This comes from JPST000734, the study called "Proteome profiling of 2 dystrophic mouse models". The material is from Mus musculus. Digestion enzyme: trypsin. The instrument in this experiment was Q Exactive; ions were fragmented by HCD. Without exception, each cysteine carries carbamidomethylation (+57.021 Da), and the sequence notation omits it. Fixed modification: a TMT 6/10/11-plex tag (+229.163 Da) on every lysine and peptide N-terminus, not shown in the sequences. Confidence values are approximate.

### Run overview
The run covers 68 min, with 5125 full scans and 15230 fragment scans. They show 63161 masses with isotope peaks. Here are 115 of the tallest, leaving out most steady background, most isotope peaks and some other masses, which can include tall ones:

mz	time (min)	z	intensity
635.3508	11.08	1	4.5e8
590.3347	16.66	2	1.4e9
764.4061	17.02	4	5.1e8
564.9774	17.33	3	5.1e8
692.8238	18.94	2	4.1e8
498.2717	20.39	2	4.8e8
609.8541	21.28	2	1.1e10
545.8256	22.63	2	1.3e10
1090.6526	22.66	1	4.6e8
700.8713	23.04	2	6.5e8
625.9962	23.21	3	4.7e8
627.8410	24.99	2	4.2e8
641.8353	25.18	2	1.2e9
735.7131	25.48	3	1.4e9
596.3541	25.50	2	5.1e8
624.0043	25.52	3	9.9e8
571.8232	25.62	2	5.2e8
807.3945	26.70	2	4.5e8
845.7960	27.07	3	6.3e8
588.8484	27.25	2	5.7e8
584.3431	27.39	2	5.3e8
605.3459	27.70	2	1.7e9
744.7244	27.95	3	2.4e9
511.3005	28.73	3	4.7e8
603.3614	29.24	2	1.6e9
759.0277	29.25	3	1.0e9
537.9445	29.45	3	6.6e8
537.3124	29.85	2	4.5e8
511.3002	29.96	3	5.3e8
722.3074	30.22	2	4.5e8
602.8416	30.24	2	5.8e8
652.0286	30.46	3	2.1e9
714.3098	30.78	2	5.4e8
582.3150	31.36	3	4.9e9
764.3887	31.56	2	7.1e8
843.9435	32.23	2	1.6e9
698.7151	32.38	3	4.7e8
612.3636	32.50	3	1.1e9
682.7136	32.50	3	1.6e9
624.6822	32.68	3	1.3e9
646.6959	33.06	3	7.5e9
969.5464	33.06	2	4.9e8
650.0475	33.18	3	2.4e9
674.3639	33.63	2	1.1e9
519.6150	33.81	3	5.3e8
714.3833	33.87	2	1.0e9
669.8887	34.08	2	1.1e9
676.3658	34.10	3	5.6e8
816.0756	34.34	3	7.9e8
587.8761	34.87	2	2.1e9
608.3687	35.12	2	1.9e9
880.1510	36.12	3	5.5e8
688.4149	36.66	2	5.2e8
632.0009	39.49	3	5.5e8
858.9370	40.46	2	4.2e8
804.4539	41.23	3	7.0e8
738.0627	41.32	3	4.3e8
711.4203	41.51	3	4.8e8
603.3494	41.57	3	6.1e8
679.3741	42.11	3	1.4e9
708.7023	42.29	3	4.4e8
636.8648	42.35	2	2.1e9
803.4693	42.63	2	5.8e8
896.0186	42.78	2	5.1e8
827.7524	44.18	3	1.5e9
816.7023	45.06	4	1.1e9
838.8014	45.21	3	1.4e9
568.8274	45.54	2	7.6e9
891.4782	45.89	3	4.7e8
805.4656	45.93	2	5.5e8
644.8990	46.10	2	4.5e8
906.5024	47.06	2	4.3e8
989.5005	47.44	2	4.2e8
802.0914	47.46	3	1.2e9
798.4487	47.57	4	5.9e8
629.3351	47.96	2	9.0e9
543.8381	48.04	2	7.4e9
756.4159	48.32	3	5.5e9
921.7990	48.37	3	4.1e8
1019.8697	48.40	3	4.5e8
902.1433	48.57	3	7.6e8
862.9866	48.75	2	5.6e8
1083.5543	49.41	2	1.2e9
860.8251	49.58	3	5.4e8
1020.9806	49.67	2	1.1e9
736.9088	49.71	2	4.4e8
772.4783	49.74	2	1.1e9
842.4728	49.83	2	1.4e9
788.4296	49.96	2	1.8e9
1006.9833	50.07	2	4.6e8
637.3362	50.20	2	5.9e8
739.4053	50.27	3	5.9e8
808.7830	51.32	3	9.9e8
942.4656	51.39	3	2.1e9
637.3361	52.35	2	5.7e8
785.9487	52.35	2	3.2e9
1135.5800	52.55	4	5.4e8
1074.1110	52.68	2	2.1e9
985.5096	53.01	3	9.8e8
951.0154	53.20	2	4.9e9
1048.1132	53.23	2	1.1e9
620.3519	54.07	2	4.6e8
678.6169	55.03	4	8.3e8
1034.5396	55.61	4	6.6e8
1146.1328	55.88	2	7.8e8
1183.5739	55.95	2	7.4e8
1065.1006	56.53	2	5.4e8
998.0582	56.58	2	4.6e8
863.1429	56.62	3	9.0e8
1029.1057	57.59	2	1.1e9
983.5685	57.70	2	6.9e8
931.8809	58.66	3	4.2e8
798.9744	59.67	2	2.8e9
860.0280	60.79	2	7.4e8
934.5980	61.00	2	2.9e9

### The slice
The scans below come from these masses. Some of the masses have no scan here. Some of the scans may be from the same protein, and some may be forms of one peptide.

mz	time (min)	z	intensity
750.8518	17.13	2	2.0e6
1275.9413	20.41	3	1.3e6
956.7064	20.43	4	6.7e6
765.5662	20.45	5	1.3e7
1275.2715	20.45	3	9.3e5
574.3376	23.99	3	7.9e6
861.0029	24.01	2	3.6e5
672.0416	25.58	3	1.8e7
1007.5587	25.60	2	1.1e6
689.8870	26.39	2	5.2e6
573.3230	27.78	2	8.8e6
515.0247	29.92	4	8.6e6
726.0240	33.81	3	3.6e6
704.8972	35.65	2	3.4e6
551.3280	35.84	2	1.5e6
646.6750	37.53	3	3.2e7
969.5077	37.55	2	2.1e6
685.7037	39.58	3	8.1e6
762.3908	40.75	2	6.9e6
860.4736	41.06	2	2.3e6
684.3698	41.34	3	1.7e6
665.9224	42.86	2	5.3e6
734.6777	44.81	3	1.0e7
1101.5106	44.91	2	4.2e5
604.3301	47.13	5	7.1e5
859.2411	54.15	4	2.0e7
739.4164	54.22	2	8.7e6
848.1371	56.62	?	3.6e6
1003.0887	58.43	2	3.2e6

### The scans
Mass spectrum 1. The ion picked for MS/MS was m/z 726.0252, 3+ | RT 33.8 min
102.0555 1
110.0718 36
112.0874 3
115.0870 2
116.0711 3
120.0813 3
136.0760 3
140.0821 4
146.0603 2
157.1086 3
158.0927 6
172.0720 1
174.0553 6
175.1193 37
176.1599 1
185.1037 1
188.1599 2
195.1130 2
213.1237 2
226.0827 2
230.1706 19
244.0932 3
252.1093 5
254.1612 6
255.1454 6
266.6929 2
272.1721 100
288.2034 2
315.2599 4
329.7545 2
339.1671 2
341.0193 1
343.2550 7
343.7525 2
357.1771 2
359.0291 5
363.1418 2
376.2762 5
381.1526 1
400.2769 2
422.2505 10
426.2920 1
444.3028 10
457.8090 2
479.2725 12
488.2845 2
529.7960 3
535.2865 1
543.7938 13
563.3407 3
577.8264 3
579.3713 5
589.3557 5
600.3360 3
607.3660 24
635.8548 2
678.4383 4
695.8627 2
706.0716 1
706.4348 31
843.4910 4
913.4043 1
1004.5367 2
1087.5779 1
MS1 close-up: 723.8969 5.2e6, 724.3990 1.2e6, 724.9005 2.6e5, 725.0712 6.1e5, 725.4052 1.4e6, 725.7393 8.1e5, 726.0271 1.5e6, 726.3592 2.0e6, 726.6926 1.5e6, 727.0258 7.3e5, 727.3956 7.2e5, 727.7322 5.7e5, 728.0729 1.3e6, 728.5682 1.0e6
Candidate sequences:
  ITYVHNELANM[Oxidation]EEDPR 99%
Assignments:
* 102.0555 = imm. E
* 110.0718 = imm. H
* 112.0874 = imm. R-NH3
* 136.0760 = imm. Y
* 157.1086 = y1-H2O+
* 158.0927 = y1-NH3+
* 175.1193 = y1+
* 226.0827 = internal NE-H2O
* 230.1706 = intact tag
* 244.0932 = internal NE
* 252.1093 = internal HN
* 254.1612 = y2-H2O+
* 255.1454 = y2-NH3+
* 272.1721 = y2+
* 315.2599 = a1+
* 339.1671 = internal NEL-H2O
* 343.2550 = b1+
* 357.1771 = internal NEL
* 363.1418 = internal HNE-H2O
* 381.1526 = internal HNE
* 422.2505 = b5++
* 426.2920 = b2-H2O+
* 444.3028 = b2+
* 479.2725 = b6++
* 543.7938 = b7++
* 579.3713 = a3+
* 589.3557 = b3-H2O+
* 600.3360 = b8++
* 607.3660 = b3+
* 635.8548 = b9++
* 678.4383 = a4+
* 706.4348 = b4+
* 843.4910 = b5+
* 913.4043 = y8-CH4SO+

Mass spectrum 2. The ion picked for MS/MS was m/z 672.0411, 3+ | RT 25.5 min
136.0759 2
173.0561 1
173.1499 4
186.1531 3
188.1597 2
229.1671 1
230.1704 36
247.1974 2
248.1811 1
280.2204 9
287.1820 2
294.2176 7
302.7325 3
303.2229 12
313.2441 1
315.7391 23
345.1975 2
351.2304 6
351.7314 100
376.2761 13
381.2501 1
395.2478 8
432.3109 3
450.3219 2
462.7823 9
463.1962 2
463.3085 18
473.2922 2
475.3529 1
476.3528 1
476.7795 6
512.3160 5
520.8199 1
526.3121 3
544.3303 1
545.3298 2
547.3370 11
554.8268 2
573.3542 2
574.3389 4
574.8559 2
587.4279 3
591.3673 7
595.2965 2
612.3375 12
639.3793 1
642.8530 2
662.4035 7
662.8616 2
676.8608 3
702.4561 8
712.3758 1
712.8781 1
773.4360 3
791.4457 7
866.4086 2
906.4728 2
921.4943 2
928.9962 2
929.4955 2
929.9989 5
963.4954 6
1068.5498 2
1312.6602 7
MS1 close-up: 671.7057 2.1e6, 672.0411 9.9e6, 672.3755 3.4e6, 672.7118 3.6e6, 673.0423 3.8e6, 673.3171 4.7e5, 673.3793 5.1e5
Candidate sequences:
  KDSEPGSSASFSK 90%
Assignments:
* 230.1704 = intact tag
* 294.2176 = b1++
* 351.7314 = b2++
* 376.2761 = y1+
* 395.2478 = b3++
* 463.3085 = y2+
* 587.4279 = b1+
* 702.4561 = b2+
* 1312.6602 = y11+

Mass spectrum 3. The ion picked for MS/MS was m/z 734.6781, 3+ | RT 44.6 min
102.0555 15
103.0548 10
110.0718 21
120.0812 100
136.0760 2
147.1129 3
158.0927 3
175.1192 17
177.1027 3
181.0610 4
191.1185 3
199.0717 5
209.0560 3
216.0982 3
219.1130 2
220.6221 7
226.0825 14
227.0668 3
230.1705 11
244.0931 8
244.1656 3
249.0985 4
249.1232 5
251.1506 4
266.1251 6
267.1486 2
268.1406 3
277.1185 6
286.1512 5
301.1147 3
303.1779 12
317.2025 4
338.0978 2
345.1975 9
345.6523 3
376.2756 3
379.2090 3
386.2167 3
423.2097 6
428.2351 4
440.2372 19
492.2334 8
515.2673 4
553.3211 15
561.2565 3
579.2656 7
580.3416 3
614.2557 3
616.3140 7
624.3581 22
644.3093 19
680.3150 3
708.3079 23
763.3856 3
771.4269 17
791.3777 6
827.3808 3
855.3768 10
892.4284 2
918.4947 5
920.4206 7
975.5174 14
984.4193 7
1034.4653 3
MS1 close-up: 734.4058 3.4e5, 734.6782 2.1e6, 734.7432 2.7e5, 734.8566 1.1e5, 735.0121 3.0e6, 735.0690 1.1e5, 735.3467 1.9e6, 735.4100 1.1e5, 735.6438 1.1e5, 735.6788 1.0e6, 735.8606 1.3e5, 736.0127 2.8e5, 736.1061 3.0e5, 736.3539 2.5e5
Candidate sequences:
  DM[Oxidation]SEFENEGFFALHQR 99%
Assignments:
* 102.0555 = imm. E
* 110.0718 = imm. H
* 120.0812 = imm. F
* 158.0927 = y1-NH3+
* 175.1192 = y1+
* 191.1185 = internal FA-CO
* 216.0982 = internal EN-CO
* 219.1130 = internal FA
* 220.6221 = y3++
* 226.0825 = internal EN-H2O
* 230.1705 = intact tag
* 244.0931 = internal EN
* 249.1232 = internal EF-CO
* 251.1506 = internal LH
* 266.1251 = internal HQ
* 277.1185 = internal EF
* 286.1512 = y2-NH3+
* 301.1147 = internal NEG
* 303.1779 = y2+
* 317.2025 = a1+
* 345.1975 = b1+
* 379.2090 = internal LHQ
* 386.2167 = y6++
* 423.2097 = y3-NH3+
* 428.2351 = b2-CH4SO+
* 440.2372 = y3+
* 492.2334 = b2+
* 515.2673 = b3-CH4SO+
* 553.3211 = y4+
* 561.2565 = b3-H2O+
* 579.2656 = b3+
* 624.3581 = y5+
* 644.3093 = b4-CH4SO+
* 680.3150 = a4+
* 708.3079 = b4+
* 771.4269 = y6+
* 791.3777 = b5-CH4SO+
* 827.3808 = a5+
* 855.3768 = b5+
* 918.4947 = y7+
* 920.4206 = b6-CH4SO+
* 975.5174 = y8+
* 984.4193 = b6+
* 1034.4653 = b7-CH4SO+

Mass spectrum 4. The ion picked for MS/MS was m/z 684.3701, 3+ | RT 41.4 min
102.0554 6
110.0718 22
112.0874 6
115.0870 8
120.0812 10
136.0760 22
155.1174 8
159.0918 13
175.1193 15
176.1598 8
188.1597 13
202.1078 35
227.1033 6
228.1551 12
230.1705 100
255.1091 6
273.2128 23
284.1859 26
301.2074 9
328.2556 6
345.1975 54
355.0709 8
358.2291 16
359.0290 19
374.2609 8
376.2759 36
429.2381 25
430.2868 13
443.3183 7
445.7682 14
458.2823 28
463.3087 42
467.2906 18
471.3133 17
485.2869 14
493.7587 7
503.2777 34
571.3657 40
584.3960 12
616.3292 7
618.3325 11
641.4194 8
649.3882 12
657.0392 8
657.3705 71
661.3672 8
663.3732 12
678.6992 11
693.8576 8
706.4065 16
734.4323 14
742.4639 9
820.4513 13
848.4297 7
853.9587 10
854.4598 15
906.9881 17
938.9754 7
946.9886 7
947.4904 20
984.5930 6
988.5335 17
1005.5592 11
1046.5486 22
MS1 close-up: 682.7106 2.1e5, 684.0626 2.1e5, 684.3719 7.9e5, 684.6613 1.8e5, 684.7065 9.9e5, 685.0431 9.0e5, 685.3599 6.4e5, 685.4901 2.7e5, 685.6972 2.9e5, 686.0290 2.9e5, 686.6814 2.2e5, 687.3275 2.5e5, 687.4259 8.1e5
Candidate sequences:
  DILYRDPENGWSK 99%
Assignments:
* 102.0554 = imm. E
* 112.0874 = imm. R-NH3
* 136.0760 = imm. Y
* 159.0918 = imm. W
* 230.1705 = intact tag
* 345.1975 = b1+
* 376.2759 = y1+
* 430.2868 = a2+
* 445.7682 = b5++
* 458.2823 = b2+
* 463.3087 = y2+
* 503.2777 = b6++
* 571.3657 = b3+
* 616.3292 = b8++
* 649.3882 = y3+
* 678.6992 = precursor-NH3+++
* 706.4065 = y4+
* 734.4323 = b4+
* 820.4513 = y5+
* 853.9587 = y12++
* 854.4598 = y12++ iso1
* 988.5335 = b6-NH3+
* 1005.5592 = b6+
* 1046.5486 = y7+

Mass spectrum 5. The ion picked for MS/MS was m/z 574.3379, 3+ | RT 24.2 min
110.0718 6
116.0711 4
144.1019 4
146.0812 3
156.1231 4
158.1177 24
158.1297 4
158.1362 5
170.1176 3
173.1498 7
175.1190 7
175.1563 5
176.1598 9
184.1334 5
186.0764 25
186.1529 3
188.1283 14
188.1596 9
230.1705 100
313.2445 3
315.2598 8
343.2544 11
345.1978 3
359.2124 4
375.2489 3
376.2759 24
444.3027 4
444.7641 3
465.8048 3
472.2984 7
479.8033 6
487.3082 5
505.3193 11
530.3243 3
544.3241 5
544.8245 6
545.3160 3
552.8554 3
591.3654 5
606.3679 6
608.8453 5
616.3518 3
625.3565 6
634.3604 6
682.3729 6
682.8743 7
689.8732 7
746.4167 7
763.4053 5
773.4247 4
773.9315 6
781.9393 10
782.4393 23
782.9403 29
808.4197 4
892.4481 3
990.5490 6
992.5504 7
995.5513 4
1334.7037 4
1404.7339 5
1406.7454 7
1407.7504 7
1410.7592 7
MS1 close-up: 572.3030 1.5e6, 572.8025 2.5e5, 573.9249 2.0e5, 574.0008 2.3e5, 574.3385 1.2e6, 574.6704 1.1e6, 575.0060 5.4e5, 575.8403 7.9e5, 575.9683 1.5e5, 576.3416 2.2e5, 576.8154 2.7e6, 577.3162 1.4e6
Candidate sequences:
  IEKEEEEK 99%
Assignments:
* 230.1705 = intact tag
* 315.2598 = a1+
* 343.2544 = b1+
* 376.2759 = y1+
* 444.3027 = a2+
* 472.2984 = b2+
* 479.8033 = b4++
* 487.3082 = y2-H2O+
* 505.3193 = y2+
* 544.3241 = b5++
* 544.8245 = b5++ iso1
* 608.8453 = b6++
* 616.3518 = y3-H2O+
* 625.3565 = y6++
* 634.3604 = y3+
* 689.8732 = y7++
* 763.4053 = y4+
* 892.4481 = y5+

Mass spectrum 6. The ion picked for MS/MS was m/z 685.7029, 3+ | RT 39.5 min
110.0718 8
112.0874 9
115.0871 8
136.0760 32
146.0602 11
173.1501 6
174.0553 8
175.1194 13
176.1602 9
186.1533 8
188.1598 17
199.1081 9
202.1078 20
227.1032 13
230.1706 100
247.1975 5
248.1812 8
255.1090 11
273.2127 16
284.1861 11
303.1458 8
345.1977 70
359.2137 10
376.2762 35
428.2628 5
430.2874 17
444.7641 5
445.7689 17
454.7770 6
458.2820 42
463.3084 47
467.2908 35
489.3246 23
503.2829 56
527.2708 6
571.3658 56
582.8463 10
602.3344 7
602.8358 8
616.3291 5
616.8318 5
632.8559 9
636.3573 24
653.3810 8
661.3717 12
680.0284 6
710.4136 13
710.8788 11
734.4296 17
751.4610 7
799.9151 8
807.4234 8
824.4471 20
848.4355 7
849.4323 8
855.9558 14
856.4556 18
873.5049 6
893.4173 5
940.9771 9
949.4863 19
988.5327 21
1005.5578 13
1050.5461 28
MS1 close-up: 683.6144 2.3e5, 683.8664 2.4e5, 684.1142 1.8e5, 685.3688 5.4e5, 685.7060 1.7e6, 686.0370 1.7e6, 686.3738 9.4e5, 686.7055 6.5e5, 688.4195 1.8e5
Against scan 4, the neutral mass is about 4.00 Da heavier. Shared peaks include scan 4's b3+, b4+, b5++, b6+, b6++, b8++, y1+ and y2+. Moved by the same mass, divided by the ion's charge: scan 4's y3+ to 653.3810, y5+ to 824.4471, y7+ to 1050.5461, y12++ to 855.9558.
Candidate sequences:
  DILYRDPENGW[Trp->Kynurenin]SK 90%
Assignments:
* 112.0874 = imm. R-NH3
* 136.0760 = imm. Y
* 199.1081 = internal PE-CO
* 227.1032 = internal PE
* 230.1706 = intact tag
* 345.1977 = b1+
* 376.2762 = y1+
* 430.2874 = a2+
* 445.7689 = b5++
* 458.2820 = b2+
* 463.3084 = y2+
* 503.2829 = b6++
* 571.3658 = b3+
* 616.3291 = b8++
* 616.8318 = b8++ iso1
* 636.3573 = y3-NH3+
* 653.3810 = y3+
* 680.0284 = precursor-NH3+++
* 734.4296 = b4+
* 807.4234 = y5-NH3+
* 824.4471 = y5+
* 855.9558 = y12++
* 856.4556 = y12++ iso1
* 873.5049 = b5-NH3+
* 988.5327 = b6-NH3+
* 1005.5578 = b6+
* 1050.5461 = y7+

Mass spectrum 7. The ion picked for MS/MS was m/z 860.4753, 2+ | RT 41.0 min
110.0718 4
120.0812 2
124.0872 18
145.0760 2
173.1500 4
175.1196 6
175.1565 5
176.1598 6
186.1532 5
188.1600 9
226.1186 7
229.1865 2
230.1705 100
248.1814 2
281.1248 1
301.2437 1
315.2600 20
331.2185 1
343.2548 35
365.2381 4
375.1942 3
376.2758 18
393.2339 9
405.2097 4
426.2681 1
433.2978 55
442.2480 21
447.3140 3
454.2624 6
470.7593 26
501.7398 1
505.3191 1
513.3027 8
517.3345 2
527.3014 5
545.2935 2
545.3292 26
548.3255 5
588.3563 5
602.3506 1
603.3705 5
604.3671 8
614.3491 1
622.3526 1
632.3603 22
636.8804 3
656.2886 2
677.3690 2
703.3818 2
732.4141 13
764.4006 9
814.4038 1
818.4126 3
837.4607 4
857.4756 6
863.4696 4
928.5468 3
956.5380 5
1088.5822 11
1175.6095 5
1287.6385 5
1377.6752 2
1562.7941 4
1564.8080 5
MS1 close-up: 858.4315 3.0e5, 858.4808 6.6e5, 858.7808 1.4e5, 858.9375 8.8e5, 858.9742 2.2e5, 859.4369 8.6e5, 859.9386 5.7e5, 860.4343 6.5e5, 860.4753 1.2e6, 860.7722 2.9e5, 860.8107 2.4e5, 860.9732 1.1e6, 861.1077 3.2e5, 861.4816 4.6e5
Candidate sequences:
  LW[Oxidation]SPQVSEDGK 90%
Assignments:
* 226.1186 = internal PQ
* 230.1705 = intact tag
* 315.2600 = a1+
* 343.2548 = b1+
* 376.2758 = y1+
* 433.2978 = y2+
* 517.3345 = a2+
* 545.3292 = b2+
* 548.3255 = y3+
* 604.3671 = a3+
* 614.3491 = b3-H2O+
* 632.3603 = b3+
* 656.2886 = internal PQVSED
* 677.3690 = y4+
* 764.4006 = y5+
* 857.4756 = b5+
* 863.4696 = y6+
* 928.5468 = a6+
* 956.5380 = b6+
* 1088.5822 = y8+
* 1175.6095 = y9+
* 1287.6385 = b9+
* 1377.6752 = y10+

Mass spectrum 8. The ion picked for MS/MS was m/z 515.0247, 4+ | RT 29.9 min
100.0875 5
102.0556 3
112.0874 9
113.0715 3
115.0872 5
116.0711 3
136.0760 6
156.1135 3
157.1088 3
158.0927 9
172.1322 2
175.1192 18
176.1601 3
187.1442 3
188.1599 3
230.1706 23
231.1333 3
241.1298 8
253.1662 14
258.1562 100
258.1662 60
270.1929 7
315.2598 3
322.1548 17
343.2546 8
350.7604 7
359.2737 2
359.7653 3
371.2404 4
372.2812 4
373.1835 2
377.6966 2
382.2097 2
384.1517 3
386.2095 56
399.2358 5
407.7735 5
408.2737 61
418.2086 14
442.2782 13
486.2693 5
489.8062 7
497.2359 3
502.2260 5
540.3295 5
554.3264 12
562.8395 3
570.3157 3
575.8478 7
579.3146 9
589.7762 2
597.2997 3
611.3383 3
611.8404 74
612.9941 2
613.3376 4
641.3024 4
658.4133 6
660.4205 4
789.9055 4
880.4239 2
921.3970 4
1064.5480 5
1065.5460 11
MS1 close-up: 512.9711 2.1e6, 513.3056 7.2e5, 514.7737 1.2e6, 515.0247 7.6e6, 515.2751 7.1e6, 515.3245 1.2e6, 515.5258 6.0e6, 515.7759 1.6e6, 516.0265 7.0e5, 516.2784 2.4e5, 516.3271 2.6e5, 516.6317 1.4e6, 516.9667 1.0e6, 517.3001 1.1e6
Candidate sequences:
  LKDYEDLREDM[Oxidation]R 99%
Assignments:
* 102.0556 = imm. E
* 112.0874 = imm. R-NH3
* 136.0760 = imm. Y
* 157.1088 = y1-H2O+
* 158.0927 = y1-NH3+
* 175.1192 = y1+
* 230.1706 = intact tag
* 258.1562 = y2-CH4SO+
* 315.2598 = a1+
* 322.1548 = y2+
* 343.2546 = b1+
* 350.7604 = b2++
* 373.1835 = y3-CH4SO+
* 386.2095 = y6-CH4SO++
* 399.2358 = internal LRE
* 408.2737 = b3++
* 418.2086 = y6++
* 489.8062 = b4++
* 502.2260 = y4-CH4SO+
* 554.3264 = b5++
* 579.3146 = b10+++
* 611.8404 = b6++

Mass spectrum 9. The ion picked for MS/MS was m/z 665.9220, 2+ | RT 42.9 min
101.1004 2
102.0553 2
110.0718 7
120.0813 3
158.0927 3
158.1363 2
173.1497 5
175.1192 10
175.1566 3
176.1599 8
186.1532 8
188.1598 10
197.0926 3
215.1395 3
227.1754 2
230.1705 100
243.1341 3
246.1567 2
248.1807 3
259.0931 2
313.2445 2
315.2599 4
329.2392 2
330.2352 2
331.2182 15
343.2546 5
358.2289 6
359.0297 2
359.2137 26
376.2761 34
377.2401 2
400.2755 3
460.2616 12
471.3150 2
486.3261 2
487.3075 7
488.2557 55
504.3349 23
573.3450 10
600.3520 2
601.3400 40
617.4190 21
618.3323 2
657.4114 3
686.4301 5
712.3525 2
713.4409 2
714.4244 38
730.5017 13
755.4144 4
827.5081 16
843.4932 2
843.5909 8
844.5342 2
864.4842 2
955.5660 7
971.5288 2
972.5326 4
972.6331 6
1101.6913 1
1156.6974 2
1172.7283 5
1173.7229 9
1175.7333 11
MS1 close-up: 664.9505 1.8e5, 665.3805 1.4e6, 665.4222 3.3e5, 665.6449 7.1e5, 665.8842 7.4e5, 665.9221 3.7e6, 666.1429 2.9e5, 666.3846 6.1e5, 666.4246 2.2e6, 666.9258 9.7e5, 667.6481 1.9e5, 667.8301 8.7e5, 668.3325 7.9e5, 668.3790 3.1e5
Candidate sequences:
  EEIIIQK 99%
Assignments:
* 102.0553 = imm. E
* 215.1395 = internal EI-CO
* 227.1754 = internal II
* 230.1705 = intact tag
* 243.1341 = internal EI
* 331.2182 = a1+
* 359.2137 = b1+
* 376.2761 = y1+
* 460.2616 = a2+
* 486.3261 = y2-H2O+
* 487.3075 = y2-NH3+
* 488.2557 = b2+
* 504.3349 = y2+
* 573.3450 = a3+
* 601.3400 = b3+
* 617.4190 = y3+
* 657.4114 = precursor-NH3++
* 686.4301 = a4+
* 714.4244 = b4+
* 730.5017 = y4+
* 827.5081 = b5+
* 843.5909 = y5+
* 955.5660 = b6+
* 972.6331 = y6+

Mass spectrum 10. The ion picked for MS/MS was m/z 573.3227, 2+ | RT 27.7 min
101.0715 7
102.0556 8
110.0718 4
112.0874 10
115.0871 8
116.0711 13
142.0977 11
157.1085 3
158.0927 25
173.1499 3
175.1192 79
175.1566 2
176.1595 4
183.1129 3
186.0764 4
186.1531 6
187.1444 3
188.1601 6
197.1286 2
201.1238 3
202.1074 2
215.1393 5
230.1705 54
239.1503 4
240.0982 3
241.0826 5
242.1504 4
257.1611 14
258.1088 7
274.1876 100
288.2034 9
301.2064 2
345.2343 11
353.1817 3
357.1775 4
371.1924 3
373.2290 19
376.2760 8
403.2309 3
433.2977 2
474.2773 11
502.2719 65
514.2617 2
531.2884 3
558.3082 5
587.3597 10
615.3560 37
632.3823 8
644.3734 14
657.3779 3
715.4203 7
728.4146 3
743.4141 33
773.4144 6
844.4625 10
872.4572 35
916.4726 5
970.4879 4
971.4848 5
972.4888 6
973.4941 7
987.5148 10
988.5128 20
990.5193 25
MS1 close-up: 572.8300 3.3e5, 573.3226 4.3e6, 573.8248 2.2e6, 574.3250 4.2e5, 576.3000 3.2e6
Candidate sequences:
  E[Methyl]EIQEVR 90%
Assignments:
* 101.0715 = imm. Q
* 102.0556 = imm. E
* 112.0874 = imm. R-NH3
* 157.1085 = y1-H2O+
* 158.0927 = y1-NH3+
* 175.1192 = y1+
* 230.1705 = intact tag
* 240.0982 = internal QE-H2O
* 242.1504 = internal IQ
* 257.1611 = y2-NH3+
* 258.1088 = internal QE
* 274.1876 = y2+
* 345.2343 = a1+
* 353.1817 = internal EIQ-H2O
* 357.1775 = internal QEV
* 371.1924 = internal EIQ
* 373.2290 = b1+
* 403.2309 = y3+
* 474.2773 = a2+
* 502.2719 = b2+
* 514.2617 = y4-NH3+
* 531.2884 = y4+
* 587.3597 = a3+
* 615.3560 = b3+
* 644.3734 = y5+
* 715.4203 = a4+
* 743.4141 = b4+
* 773.4144 = y6+
* 844.4625 = a5+
* 872.4572 = b5+

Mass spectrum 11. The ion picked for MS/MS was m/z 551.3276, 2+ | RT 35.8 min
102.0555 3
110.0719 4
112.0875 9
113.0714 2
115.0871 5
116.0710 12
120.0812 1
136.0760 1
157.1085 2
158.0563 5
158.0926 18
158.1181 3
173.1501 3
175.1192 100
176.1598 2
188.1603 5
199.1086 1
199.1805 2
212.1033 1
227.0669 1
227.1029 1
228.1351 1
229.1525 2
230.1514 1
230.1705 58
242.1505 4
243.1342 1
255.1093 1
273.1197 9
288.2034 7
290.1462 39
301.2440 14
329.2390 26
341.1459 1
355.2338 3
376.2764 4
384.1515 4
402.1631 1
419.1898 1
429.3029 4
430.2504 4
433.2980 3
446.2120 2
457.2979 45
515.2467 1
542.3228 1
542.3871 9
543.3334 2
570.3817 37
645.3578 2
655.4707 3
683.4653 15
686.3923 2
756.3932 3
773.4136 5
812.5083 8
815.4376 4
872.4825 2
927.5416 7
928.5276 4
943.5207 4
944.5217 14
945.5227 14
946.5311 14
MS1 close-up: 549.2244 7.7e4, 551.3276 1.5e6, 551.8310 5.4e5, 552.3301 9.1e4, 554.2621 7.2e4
Candidate sequences:
  VQLIEDR 95%
  VQILEDR 5%
Mass alone cannot separate the I and L versions.
Assignments (top candidate):
* 102.0555 = imm. E
* 112.0875 = imm. R-NH3
* 157.1085 = y1-H2O+
* 158.0926 = y1-NH3+
* 175.1192 = y1+
* 230.1705 = intact tag
* 242.1505 = internal QL
* 243.1342 = internal IE
* 273.1197 = y2-NH3+
* 290.1462 = y2+
* 301.2440 = a1+
* 329.2390 = b1+
* 355.2338 = internal QLI
* 402.1631 = y3-NH3+
* 419.1898 = y3+
* 429.3029 = a2+
* 457.2979 = b2+
* 515.2467 = y4-NH3+
* 542.3228 = precursor-H2O++
* 542.3871 = a3+
* 570.3817 = b3+
* 645.3578 = y5+
* 655.4707 = a4+
* 683.4653 = b4+
* 756.3932 = y6-NH3+
* 773.4136 = y6+
* 812.5083 = b5+
* 927.5416 = b6+

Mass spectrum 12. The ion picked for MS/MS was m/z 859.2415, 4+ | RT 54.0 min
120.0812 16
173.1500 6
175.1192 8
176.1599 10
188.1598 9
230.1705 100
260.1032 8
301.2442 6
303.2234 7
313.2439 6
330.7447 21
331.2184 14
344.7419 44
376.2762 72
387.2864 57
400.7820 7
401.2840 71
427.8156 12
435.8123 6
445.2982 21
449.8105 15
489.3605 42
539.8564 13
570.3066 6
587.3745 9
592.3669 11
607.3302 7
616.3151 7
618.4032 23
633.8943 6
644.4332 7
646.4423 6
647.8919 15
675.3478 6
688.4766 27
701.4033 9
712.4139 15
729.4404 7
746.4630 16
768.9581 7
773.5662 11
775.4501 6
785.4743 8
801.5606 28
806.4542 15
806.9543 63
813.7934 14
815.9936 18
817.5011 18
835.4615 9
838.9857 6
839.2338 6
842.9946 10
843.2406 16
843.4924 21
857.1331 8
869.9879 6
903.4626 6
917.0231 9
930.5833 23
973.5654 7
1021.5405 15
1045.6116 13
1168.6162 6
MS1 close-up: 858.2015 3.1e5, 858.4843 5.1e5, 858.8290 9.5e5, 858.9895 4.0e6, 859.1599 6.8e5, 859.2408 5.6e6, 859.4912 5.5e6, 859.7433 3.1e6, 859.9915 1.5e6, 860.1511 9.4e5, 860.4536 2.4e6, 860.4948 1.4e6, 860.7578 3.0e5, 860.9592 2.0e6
Candidate sequences:
  TKLPPM[Oxidation]SEELSDKIDDLAQEIK with an M+1 precursor 85%
  TKLPP[Oxidation]MSEELSDKIDDLAQEIK with an M+1 precursor 15%
The fragments leave the site open.
Assignments (top candidate):
* 230.1705 = intact tag
* 303.2234 = a1+
* 331.2184 = b1+
* 344.7419 = b2++
* 376.2762 = y1+
* 401.2840 = b3++
* 449.8105 = b4++
* 489.3605 = y2+
* 618.4032 = y3+
* 688.4766 = b2+
* 701.4033 = internal DKID
* 729.4404 = y4-NH3+
* 746.4630 = y4+
* 773.5662 = a3+
* 801.5606 = b3+
* 815.9936 = y10++
* 817.5011 = y5+
* 835.4615 = b11-H2O++
* 842.9946 = precursor-CH4SO++++
* 843.2406 = precursor-CH4SO++++ iso1
* 843.4924 = precursor-CH4SO++++ iso2
* 917.0231 = y12++
* 930.5833 = y6+
* 973.5654 = y13++
* 1045.6116 = y7+

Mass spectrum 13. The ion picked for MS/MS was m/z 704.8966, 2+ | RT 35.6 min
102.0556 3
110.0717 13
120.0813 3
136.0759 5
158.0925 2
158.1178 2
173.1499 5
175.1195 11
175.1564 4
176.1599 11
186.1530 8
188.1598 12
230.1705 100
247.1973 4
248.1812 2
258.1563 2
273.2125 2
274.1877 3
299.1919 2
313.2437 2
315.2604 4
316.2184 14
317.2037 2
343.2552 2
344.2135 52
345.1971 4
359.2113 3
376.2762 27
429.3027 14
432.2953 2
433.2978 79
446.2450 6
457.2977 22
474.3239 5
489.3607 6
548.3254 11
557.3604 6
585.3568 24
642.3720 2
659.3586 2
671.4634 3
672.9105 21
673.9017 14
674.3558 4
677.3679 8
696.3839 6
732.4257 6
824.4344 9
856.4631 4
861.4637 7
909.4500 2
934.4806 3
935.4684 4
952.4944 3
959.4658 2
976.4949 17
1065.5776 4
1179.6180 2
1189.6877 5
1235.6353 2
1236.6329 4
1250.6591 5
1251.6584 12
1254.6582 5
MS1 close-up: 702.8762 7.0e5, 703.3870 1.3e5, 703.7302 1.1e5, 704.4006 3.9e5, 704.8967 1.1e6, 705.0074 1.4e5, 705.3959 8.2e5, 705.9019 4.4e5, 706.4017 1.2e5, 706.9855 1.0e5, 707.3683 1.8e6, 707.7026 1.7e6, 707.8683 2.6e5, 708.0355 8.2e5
Candidate sequences:
  NLQFEDGK 99%
Assignments:
* 102.0556 = imm. E
* 120.0813 = imm. F
* 230.1705 = intact tag
* 316.2184 = a1+
* 344.2135 = b1+
* 376.2762 = y1+
* 429.3027 = a2+
* 433.2978 = y2+
* 457.2977 = b2+
* 548.3254 = y3+
* 557.3604 = a3+
* 585.3568 = b3+
* 659.3586 = y4-H2O+
* 677.3679 = y4+
* 696.3839 = precursor-NH3++
* 732.4257 = b4+
* 824.4344 = y5+
* 861.4637 = b5+
* 934.4806 = y6-H2O+
* 935.4684 = y6-NH3+
* 952.4944 = y6+
* 959.4658 = b6-NH3+
* 976.4949 = b6+
* 1065.5776 = y7+

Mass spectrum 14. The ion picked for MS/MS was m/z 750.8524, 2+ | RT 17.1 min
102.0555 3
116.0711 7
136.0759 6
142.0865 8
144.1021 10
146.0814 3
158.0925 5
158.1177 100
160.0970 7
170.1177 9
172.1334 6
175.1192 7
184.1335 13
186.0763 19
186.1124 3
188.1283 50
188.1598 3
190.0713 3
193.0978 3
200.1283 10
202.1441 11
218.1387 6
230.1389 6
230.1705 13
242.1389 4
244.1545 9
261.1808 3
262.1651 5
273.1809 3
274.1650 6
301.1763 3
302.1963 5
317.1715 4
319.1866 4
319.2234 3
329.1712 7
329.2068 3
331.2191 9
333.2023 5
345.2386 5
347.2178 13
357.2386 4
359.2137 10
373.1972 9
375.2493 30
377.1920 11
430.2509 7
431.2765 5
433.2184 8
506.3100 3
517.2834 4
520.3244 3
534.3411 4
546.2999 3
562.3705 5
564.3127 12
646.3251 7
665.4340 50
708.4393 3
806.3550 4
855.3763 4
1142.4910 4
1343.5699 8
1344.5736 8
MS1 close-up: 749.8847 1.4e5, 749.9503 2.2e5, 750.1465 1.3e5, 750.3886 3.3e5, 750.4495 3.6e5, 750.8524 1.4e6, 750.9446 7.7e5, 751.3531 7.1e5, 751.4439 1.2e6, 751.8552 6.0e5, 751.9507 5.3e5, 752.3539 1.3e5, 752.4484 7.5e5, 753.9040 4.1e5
Candidate sequences:
  EASECQTAGYR 90%
Assignments:
* 102.0555 = imm. E
* 136.0759 = imm. Y
* 158.0925 = y1-NH3+
* 175.1192 = y1+
* 230.1705 = intact tag
* 331.2191 = a1+
* 359.2137 = b1+
* 377.1920 = y3-H2O+
* 430.2509 = b2+
* 517.2834 = b3+
* 646.3251 = b4+
* 806.3550 = b5+
* 855.3763 = y7+
* 1142.4910 = y10+

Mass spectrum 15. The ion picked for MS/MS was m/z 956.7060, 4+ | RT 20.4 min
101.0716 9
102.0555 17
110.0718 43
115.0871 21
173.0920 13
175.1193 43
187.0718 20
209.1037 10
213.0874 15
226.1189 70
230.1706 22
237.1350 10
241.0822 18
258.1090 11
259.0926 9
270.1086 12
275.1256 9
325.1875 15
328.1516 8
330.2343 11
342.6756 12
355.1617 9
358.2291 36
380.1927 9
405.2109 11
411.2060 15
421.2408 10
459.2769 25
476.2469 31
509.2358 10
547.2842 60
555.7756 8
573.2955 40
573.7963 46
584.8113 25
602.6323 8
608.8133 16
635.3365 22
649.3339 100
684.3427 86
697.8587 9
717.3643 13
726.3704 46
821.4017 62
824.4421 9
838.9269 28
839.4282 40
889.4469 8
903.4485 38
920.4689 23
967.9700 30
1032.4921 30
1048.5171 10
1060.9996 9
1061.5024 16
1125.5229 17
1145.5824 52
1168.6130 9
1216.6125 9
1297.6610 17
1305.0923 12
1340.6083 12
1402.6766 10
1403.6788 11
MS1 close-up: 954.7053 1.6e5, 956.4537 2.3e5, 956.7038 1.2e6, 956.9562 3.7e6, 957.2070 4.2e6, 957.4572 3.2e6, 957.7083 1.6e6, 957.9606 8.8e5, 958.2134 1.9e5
Candidate sequences:
  QTPERPTEEPGPQEEEGETAGEAPQVHHAATER 99%
Assignments:
* 101.0716 = imm. Q
* 102.0555 = imm. E
* 110.0718 = imm. H
* 173.0920 = internal TA
* 175.1193 = y1+
* 187.0718 = internal EG
* 209.1037 = internal HA
* 226.1189 = internal PQ
* 230.1706 = intact tag
* 237.1350 = internal VH
* 241.0822 = internal EE-H2O
* 258.1090 = internal QE
* 259.0926 = internal EE
* 275.1256 = internal HH
* 325.1875 = internal PQV
* 328.1516 = internal TPE
* 330.2343 = a1+
* 342.6756 = y6++
* 355.1617 = internal PQE
* 358.2291 = b1+
* 380.1927 = internal PGPQ
* 405.2109 = y3+
* 411.2060 = y7++
* 421.2408 = b5++
* 459.2769 = b2+
* 476.2469 = y4+
* 509.2358 = internal PGPQE
* 547.2842 = y5+
* 573.2955 = y10++
* 573.7963 = y10++ iso1
* 584.8113 = b8++
* 608.8133 = y11++
* 649.3339 = b9++
* 684.3427 = y6+
* 697.8587 = b10++
* 717.3643 = b11-H2O++
* 726.3704 = b11++
* 821.4017 = y7+
* 824.4421 = b5-NH3+
* 838.9269 = b13++
* 839.4282 = b13++ iso1
* 903.4485 = b14++
* 920.4689 = y8+
* 967.9700 = b15++
* 1032.4921 = b16++
* 1060.9996 = b17++
* 1061.5024 = b17++ iso1
* 1125.5229 = b18++
* 1145.5824 = y10+
* 1168.6130 = b8+
* 1216.6125 = y11+
* 1297.6610 = b9+
* 1402.6766 = y13+
* 1403.6788 = y13+ iso1

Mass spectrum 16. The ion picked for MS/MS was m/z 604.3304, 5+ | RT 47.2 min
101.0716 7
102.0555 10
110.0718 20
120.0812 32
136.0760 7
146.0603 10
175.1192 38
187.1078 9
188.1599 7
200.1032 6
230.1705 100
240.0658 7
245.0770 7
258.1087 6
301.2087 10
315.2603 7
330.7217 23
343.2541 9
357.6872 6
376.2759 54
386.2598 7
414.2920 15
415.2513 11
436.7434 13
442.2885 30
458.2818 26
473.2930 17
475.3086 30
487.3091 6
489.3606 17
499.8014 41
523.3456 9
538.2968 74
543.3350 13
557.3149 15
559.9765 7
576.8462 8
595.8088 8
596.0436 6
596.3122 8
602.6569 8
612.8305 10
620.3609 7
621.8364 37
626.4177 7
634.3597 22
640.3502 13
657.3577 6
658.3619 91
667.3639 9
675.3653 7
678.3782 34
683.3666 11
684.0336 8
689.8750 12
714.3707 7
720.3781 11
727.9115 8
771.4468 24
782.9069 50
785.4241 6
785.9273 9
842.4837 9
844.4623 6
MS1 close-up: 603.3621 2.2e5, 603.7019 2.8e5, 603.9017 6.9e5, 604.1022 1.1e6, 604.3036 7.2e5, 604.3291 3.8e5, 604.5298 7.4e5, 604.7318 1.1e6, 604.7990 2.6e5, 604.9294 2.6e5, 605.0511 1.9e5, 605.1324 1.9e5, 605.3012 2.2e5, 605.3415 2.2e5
Candidate sequences:
  ALEDLAQELEKEN[Deamidated]YHDQKR 95%
Assignments:
* 101.0716 = imm. Q
* 102.0555 = imm. E
* 110.0718 = imm. H
* 136.0760 = imm. Y
* 175.1192 = y1+
* 230.1705 = intact tag
* 301.2087 = b1+
* 330.7217 = y3++
* 414.2920 = b2+
* 538.2968 = y6++
* 543.3350 = b3+
* 595.8088 = y7++
* 596.3122 = y7++ iso1
* 602.6569 = y10+++
* 640.3502 = y11+++
* 658.3619 = b4+
* 683.3666 = y12+++
* 771.4468 = b5+
* 842.4837 = b6+

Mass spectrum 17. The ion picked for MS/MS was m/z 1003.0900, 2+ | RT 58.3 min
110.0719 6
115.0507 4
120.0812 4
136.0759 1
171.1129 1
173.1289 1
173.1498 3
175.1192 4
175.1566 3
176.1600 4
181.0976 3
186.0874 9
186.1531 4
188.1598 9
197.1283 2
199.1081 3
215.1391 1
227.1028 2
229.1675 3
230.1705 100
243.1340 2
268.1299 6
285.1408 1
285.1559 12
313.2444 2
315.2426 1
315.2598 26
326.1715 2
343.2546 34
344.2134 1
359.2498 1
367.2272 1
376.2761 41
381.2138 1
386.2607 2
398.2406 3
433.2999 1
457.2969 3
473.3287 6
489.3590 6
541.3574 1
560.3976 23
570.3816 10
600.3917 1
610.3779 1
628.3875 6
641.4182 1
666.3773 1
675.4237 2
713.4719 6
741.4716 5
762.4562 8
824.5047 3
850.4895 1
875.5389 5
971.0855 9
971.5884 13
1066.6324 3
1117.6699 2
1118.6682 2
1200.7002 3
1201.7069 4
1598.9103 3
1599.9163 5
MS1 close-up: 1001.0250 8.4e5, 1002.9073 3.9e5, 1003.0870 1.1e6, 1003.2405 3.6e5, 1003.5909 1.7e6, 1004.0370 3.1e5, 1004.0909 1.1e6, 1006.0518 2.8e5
Candidate sequences:
  LPTSIM[Oxidation]LEISDALK 99%
Assignments:
* 230.1705 = intact tag
* 315.2598 = a1+
* 343.2546 = b1+
* 359.2498 = y1-NH3+
* 376.2761 = y1+
* 489.3590 = y2+
* 541.3574 = b3+
* 560.3976 = y3+
* 600.3917 = a4+
* 610.3779 = b4-H2O+
* 628.3875 = b4+
* 675.4237 = y4+
* 713.4719 = a5+
* 741.4716 = b5+
* 762.4562 = y5+
* 824.5047 = b6-CH4SO+
* 875.5389 = y6+
* 971.0855 = precursor-CH4SO++
* 971.5884 = precursor-CH4SO++ iso1
* 1066.6324 = b8-CH4SO+
* 1117.6699 = y8+
* 1118.6682 = y8+ iso1
* 1200.7002 = y9-CH4SO+
* 1201.7069 = y9-CH4SO+ iso1

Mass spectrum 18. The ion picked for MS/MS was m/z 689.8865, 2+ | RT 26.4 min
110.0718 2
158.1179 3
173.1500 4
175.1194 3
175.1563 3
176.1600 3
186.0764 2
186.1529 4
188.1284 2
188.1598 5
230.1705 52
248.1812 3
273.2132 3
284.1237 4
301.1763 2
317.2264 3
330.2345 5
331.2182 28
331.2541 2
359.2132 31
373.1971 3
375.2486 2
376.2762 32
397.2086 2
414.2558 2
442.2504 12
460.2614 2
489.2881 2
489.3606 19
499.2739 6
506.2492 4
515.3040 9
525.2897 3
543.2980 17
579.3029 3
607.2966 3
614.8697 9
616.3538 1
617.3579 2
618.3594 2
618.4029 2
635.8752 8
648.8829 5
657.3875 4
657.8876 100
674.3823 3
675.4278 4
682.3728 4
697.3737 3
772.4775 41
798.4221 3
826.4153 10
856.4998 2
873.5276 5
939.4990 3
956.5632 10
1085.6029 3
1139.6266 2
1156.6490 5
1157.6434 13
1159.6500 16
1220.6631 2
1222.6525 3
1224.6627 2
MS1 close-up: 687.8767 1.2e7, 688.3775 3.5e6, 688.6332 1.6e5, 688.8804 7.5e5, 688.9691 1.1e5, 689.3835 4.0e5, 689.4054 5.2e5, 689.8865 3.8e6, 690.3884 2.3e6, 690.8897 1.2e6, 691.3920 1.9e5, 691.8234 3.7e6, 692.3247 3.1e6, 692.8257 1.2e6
Candidate sequences:
  EM[Oxidation]TPGEIK 99%
Assignments:
* 230.1705 = intact tag
* 284.1237 = internal PGE
* 331.2182 = a1+
* 359.2132 = b1+
* 376.2762 = y1+
* 397.2086 = internal PGEI
* 442.2504 = b2-CH4SO+
* 489.3606 = y2+
* 506.2492 = b2+
* 543.2980 = b3-CH4SO+
* 579.3029 = a3+
* 607.2966 = b3+
* 618.4029 = y3+
* 657.8876 = precursor-CH4SO++
* 675.4278 = y4+
* 697.3737 = b5-CH4SO+
* 772.4775 = y5+
* 826.4153 = b6-CH4SO+
* 856.4998 = y6-NH3+
* 873.5276 = y6+
* 939.4990 = b7-CH4SO+
* 956.5632 = y7-CH4SO+

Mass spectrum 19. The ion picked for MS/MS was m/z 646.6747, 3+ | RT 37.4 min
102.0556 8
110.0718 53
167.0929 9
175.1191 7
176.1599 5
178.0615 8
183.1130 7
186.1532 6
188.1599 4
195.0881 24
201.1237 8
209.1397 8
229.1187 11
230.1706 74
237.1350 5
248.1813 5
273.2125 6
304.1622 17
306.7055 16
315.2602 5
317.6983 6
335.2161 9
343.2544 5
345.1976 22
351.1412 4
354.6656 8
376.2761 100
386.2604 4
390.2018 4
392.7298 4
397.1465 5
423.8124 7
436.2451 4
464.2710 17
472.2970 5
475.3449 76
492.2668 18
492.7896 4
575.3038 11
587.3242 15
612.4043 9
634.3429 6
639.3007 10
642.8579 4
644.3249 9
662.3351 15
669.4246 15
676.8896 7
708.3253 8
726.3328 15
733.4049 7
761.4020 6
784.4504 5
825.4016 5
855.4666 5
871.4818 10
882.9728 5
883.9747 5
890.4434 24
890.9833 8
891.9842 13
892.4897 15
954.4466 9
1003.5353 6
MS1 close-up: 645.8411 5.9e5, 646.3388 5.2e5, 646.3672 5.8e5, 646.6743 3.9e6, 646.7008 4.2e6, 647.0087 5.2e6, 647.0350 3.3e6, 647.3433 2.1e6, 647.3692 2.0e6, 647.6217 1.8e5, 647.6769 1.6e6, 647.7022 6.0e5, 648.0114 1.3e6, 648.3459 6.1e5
Candidate sequences:
  DFM[Oxidation]SVELSDGHVK 99%
Assignments:
* 102.0556 = imm. E
* 110.0718 = imm. H
* 167.0929 = internal GH-CO
* 183.1130 = internal LS-H2O
* 195.0881 = internal GH
* 201.1237 = internal LS
* 209.1397 = internal HV-CO
* 229.1187 = internal VE
* 230.1706 = intact tag
* 237.1350 = internal HV
* 306.7055 = y3++
* 335.2161 = y4++
* 345.1976 = b1+
* 376.2761 = y1+
* 392.7298 = y5++
* 397.1465 = internal SDGH
* 436.2451 = y6++
* 464.2710 = a2+
* 475.3449 = y2+
* 492.2668 = b2+
* 492.7896 = y7++
* 575.3038 = b3-CH4SO+
* 612.4043 = y3+
* 639.3007 = b3+
* 662.3351 = b4-CH4SO+
* 669.4246 = y4+
* 708.3253 = b4-H2O+
* 726.3328 = b4+
* 761.4020 = b5-CH4SO+
* 784.4504 = y5+
* 825.4016 = b5+
* 871.4818 = y6+
* 890.4434 = b6-CH4SO+
* 954.4466 = b6+
* 1003.5353 = b7-CH4SO+

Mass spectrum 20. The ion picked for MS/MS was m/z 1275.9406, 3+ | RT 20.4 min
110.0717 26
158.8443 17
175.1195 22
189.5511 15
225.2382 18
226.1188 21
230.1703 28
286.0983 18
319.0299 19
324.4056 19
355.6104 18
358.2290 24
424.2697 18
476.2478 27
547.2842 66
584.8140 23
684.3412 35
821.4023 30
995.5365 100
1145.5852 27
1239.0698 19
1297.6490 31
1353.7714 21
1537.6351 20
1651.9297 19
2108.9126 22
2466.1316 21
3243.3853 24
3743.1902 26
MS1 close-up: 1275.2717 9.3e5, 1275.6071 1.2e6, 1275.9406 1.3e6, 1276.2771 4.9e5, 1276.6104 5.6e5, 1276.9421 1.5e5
Candidate sequences:
  QTPERPTEEPGPQEEEGETAGEAPQVHHAATER with an M+2 precursor 90%
Assignments:
* 110.0717 = imm. H
* 175.1195 = y1+
* 226.1188 = internal PQ
* 230.1703 = intact tag
* 358.2290 = b1+
* 476.2478 = y4+
* 547.2842 = y5+
* 584.8140 = b8++
* 684.3412 = y6+
* 821.4023 = y7+
* 1145.5852 = y10+
* 1297.6490 = b9+

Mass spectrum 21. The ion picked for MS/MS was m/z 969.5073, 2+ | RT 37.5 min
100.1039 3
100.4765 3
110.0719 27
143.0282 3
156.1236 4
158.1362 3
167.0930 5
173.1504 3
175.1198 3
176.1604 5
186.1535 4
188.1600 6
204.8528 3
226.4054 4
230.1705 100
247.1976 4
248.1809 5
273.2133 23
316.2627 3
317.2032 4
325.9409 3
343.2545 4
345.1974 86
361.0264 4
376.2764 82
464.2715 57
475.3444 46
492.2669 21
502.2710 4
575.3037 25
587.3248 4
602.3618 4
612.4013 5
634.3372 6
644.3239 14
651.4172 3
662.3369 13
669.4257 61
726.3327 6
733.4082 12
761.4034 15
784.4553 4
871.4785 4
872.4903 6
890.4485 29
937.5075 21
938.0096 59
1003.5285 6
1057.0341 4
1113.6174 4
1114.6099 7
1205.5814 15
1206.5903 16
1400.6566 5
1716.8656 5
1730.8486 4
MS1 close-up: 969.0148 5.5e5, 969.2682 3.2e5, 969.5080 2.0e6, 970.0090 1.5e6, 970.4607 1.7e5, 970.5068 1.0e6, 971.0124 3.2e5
The same neutral mass as scan 19, in a different charge state and at about the same time. Shared peaks include that scan's b2+, b4+, y1+, y2+, y3+, y4+, y5+ and y6+.
Candidate sequences:
  DFM[Oxidation]SVELSDGHVK 99%
Assignments:
* 110.0719 = imm. H
* 230.1705 = intact tag
* 317.2032 = a1+
* 345.1974 = b1+
* 376.2764 = y1+
* 464.2715 = a2+
* 475.3444 = y2+
* 492.2669 = b2+
* 575.3037 = b3-CH4SO+
* 612.4013 = y3+
* 651.4172 = y4-H2O+
* 662.3369 = b4-CH4SO+
* 669.4257 = y4+
* 726.3327 = b4+
* 761.4034 = b5-CH4SO+
* 784.4553 = y5+
* 871.4785 = y6+
* 890.4485 = b6-CH4SO+
* 937.5075 = precursor-CH4SO++
* 1003.5285 = b7-CH4SO+
* 1113.6174 = y8+

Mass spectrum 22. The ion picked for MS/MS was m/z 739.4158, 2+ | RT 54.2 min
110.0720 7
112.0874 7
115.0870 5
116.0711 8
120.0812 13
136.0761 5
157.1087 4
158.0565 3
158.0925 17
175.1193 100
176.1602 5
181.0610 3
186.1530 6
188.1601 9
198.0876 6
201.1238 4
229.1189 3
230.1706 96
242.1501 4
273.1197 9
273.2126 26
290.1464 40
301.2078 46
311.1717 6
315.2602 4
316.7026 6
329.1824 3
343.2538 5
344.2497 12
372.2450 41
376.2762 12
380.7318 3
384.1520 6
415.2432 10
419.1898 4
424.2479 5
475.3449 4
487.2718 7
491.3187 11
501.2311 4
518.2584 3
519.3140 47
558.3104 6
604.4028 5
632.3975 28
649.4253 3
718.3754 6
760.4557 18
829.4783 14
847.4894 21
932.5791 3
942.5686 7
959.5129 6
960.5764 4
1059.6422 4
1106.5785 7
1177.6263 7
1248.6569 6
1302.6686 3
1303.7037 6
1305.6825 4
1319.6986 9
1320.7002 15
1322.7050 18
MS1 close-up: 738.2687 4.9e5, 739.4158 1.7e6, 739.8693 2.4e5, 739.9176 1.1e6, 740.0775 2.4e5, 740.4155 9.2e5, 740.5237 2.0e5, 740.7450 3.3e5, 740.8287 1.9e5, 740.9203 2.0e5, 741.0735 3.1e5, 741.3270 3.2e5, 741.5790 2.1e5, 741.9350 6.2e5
Candidate sequences:
  AAFLQSLVEDR 99%
Assignments:
* 112.0874 = imm. R-NH3
* 120.0812 = imm. F
* 157.1087 = y1-H2O+
* 158.0925 = y1-NH3+
* 175.1193 = y1+
* 201.1238 = internal SL
* 229.1189 = internal VE
* 230.1706 = intact tag
* 242.1501 = internal LQ
* 273.1197 = y2-NH3+
* 273.2126 = a1+
* 290.1464 = y2+
* 301.2078 = b1+
* 311.1717 = internal LQS-H2O
* 329.1824 = internal LQS
* 344.2497 = a2+
* 372.2450 = b2+
* 419.1898 = y3+
* 491.3187 = a3+
* 501.2311 = y4-NH3+
* 518.2584 = y4+
* 519.3140 = b3+
* 604.4028 = a4+
* 632.3975 = b4+
* 718.3754 = y6+
* 760.4557 = b5+
* 829.4783 = b6-H2O+
* 847.4894 = b6+
* 932.5791 = a7+
* 942.5686 = b7-H2O+
* 959.5129 = y8+
* 960.5764 = b7+
* 1059.6422 = b8+
* 1106.5785 = y9+
* 1177.6263 = y10+
* 1303.7037 = b10+

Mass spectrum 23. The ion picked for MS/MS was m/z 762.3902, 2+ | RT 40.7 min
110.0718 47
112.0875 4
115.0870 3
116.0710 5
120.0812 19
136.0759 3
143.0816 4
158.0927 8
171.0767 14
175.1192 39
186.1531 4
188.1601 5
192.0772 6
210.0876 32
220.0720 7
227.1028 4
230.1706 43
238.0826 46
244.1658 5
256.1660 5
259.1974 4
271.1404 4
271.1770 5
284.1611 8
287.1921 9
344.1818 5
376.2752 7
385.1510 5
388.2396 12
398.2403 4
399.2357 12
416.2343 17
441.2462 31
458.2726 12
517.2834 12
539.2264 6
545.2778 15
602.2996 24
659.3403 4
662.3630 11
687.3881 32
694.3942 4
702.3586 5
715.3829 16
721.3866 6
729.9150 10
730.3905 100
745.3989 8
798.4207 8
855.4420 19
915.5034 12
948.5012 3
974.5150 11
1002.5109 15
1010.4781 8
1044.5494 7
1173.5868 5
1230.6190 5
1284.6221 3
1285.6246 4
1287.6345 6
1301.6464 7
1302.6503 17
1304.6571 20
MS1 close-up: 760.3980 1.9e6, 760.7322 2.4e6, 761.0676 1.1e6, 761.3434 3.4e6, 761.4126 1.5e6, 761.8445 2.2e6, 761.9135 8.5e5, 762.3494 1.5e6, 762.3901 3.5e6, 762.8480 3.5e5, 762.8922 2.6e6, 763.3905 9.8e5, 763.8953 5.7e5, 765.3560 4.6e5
Candidate sequences:
  GEEGIM[Oxidation]GFP[Oxidation]GIR 75%
Assignments:
* 112.0875 = imm. R-NH3
* 120.0812 = imm. F
* 158.0927 = y1-NH3+
* 175.1192 = y1+
* 230.1706 = intact tag
* 259.1974 = a1+
* 271.1770 = y2-NH3+
* 284.1611 = internal P[Oxidation]GI
* 287.1921 = b1+
* 388.2396 = a2+
* 416.2343 = b2+
* 441.2462 = y4-NH3+
* 458.2726 = y4+
* 517.2834 = a3+
* 545.2778 = b3+
* 602.2996 = b4+
* 662.3630 = y6+
* 687.3881 = a5+
* 715.3829 = b5+
* 730.3905 = precursor-CH4SO++
* 745.3989 = y7-CH4SO+
* 798.4207 = b6-CH4SO+
* 855.4420 = b7-CH4SO+
* 915.5034 = y9-CH4SO+
* 1002.5109 = b8-CH4SO+
* 1044.5494 = y10-CH4SO+
* 1173.5868 = y11-CH4SO+

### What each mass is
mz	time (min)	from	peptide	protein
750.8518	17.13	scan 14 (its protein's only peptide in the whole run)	EASECQTAGYR	C7 (rests on one peptide)
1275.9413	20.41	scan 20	QTPERPTEEPGPQEEEGETAGEAPQVHHAATER with an M+2 precursor	Sptb
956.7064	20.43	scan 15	QTPERPTEEPGPQEEEGETAGEAPQVHHAATER	Sptb
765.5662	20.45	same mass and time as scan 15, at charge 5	QTPERPTEEPGPQEEEGETAGEAPQVHHAATER	Sptb
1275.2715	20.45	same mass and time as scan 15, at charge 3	QTPERPTEEPGPQEEEGETAGEAPQVHHAATER	Sptb
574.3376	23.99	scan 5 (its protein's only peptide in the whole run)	IEKEEEEK	Acbd3 (rests on one peptide)
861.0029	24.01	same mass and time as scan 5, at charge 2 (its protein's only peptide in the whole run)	IEKEEEEK	Acbd3 (rests on one peptide)
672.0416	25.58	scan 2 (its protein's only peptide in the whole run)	KDSEPGSSASFSK	Rngtt (rests on one peptide)
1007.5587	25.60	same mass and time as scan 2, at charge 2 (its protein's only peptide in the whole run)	KDSEPGSSASFSK	Rngtt (rests on one peptide)
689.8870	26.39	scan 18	EM[Oxidation]TPGEIK	Phka1
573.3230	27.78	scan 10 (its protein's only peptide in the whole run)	E[Methyl]EIQEVR	Pdha1 (or a close relative) (rests on one peptide)
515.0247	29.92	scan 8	LKDYEDLREDM[Oxidation]R	Lamc1
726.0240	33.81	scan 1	ITYVHNELANM[Oxidation]EEDPR	Dpp8
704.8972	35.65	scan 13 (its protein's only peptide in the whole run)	NLQFEDGK	Aldh1l2 (rests on one peptide)
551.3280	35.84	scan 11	VQLIEDR	Sptb (or a close relative)
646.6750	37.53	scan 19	DFM[Oxidation]SVELSDGHVK	Lama2
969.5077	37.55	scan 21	DFM[Oxidation]SVELSDGHVK	Lama2
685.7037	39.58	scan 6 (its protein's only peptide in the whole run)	DILYRDPENGW[Trp->Kynurenin]SK	Klhl31 (rests on one peptide)
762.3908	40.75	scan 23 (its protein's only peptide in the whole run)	GEEGIM[Oxidation]GFP[Oxidation]GIR (uncertain)	Col4a2, if the peptide is right (rests on one peptide)
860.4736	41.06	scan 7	LW[Oxidation]SPQVSEDGK	Pdlim3
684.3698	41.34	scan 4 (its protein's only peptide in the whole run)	DILYRDPENGWSK	Klhl31 (rests on one peptide)
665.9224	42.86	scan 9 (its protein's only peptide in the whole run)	EEIIIQK	Zc3h13 (rests on one peptide)
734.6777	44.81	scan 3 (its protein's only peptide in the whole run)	DM[Oxidation]SEFENEGFFALHQR	Prkcq (rests on one peptide)
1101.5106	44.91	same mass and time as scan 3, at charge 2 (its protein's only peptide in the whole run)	DM[Oxidation]SEFENEGFFALHQR	Prkcq (rests on one peptide)
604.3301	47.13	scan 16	ALEDLAQELEKEN[Deamidated]YHDQKR	Sptb
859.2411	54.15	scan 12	TKLPPM[Oxidation]SEELSDKIDDLAQEIK with an M+1 precursor (site uncertain)	Lama2
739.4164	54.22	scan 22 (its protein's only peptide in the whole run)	AAFLQSLVEDR	Sec24a (rests on one peptide)
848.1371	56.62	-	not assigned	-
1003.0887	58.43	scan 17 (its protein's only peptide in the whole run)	LPTSIM[Oxidation]LEISDALK	Abi3bp (rests on one peptide)

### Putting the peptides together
- Scans 11, 15, 16 and 20: 3 peptides of Spectrin beta chain, erythrocytic (Sptb, P15508). These scans cover residues 472-490, 1241-1247 and 2071-2103 of its 2128 residues. 1 of the peptides could also come from a close relative.
- Scans 12, 19 and 21: 2 peptides of Laminin subunit alpha-2 (Lama2, Q60675). These scans cover residues 1857-1878 and 2383-2395 of its 3118 residues.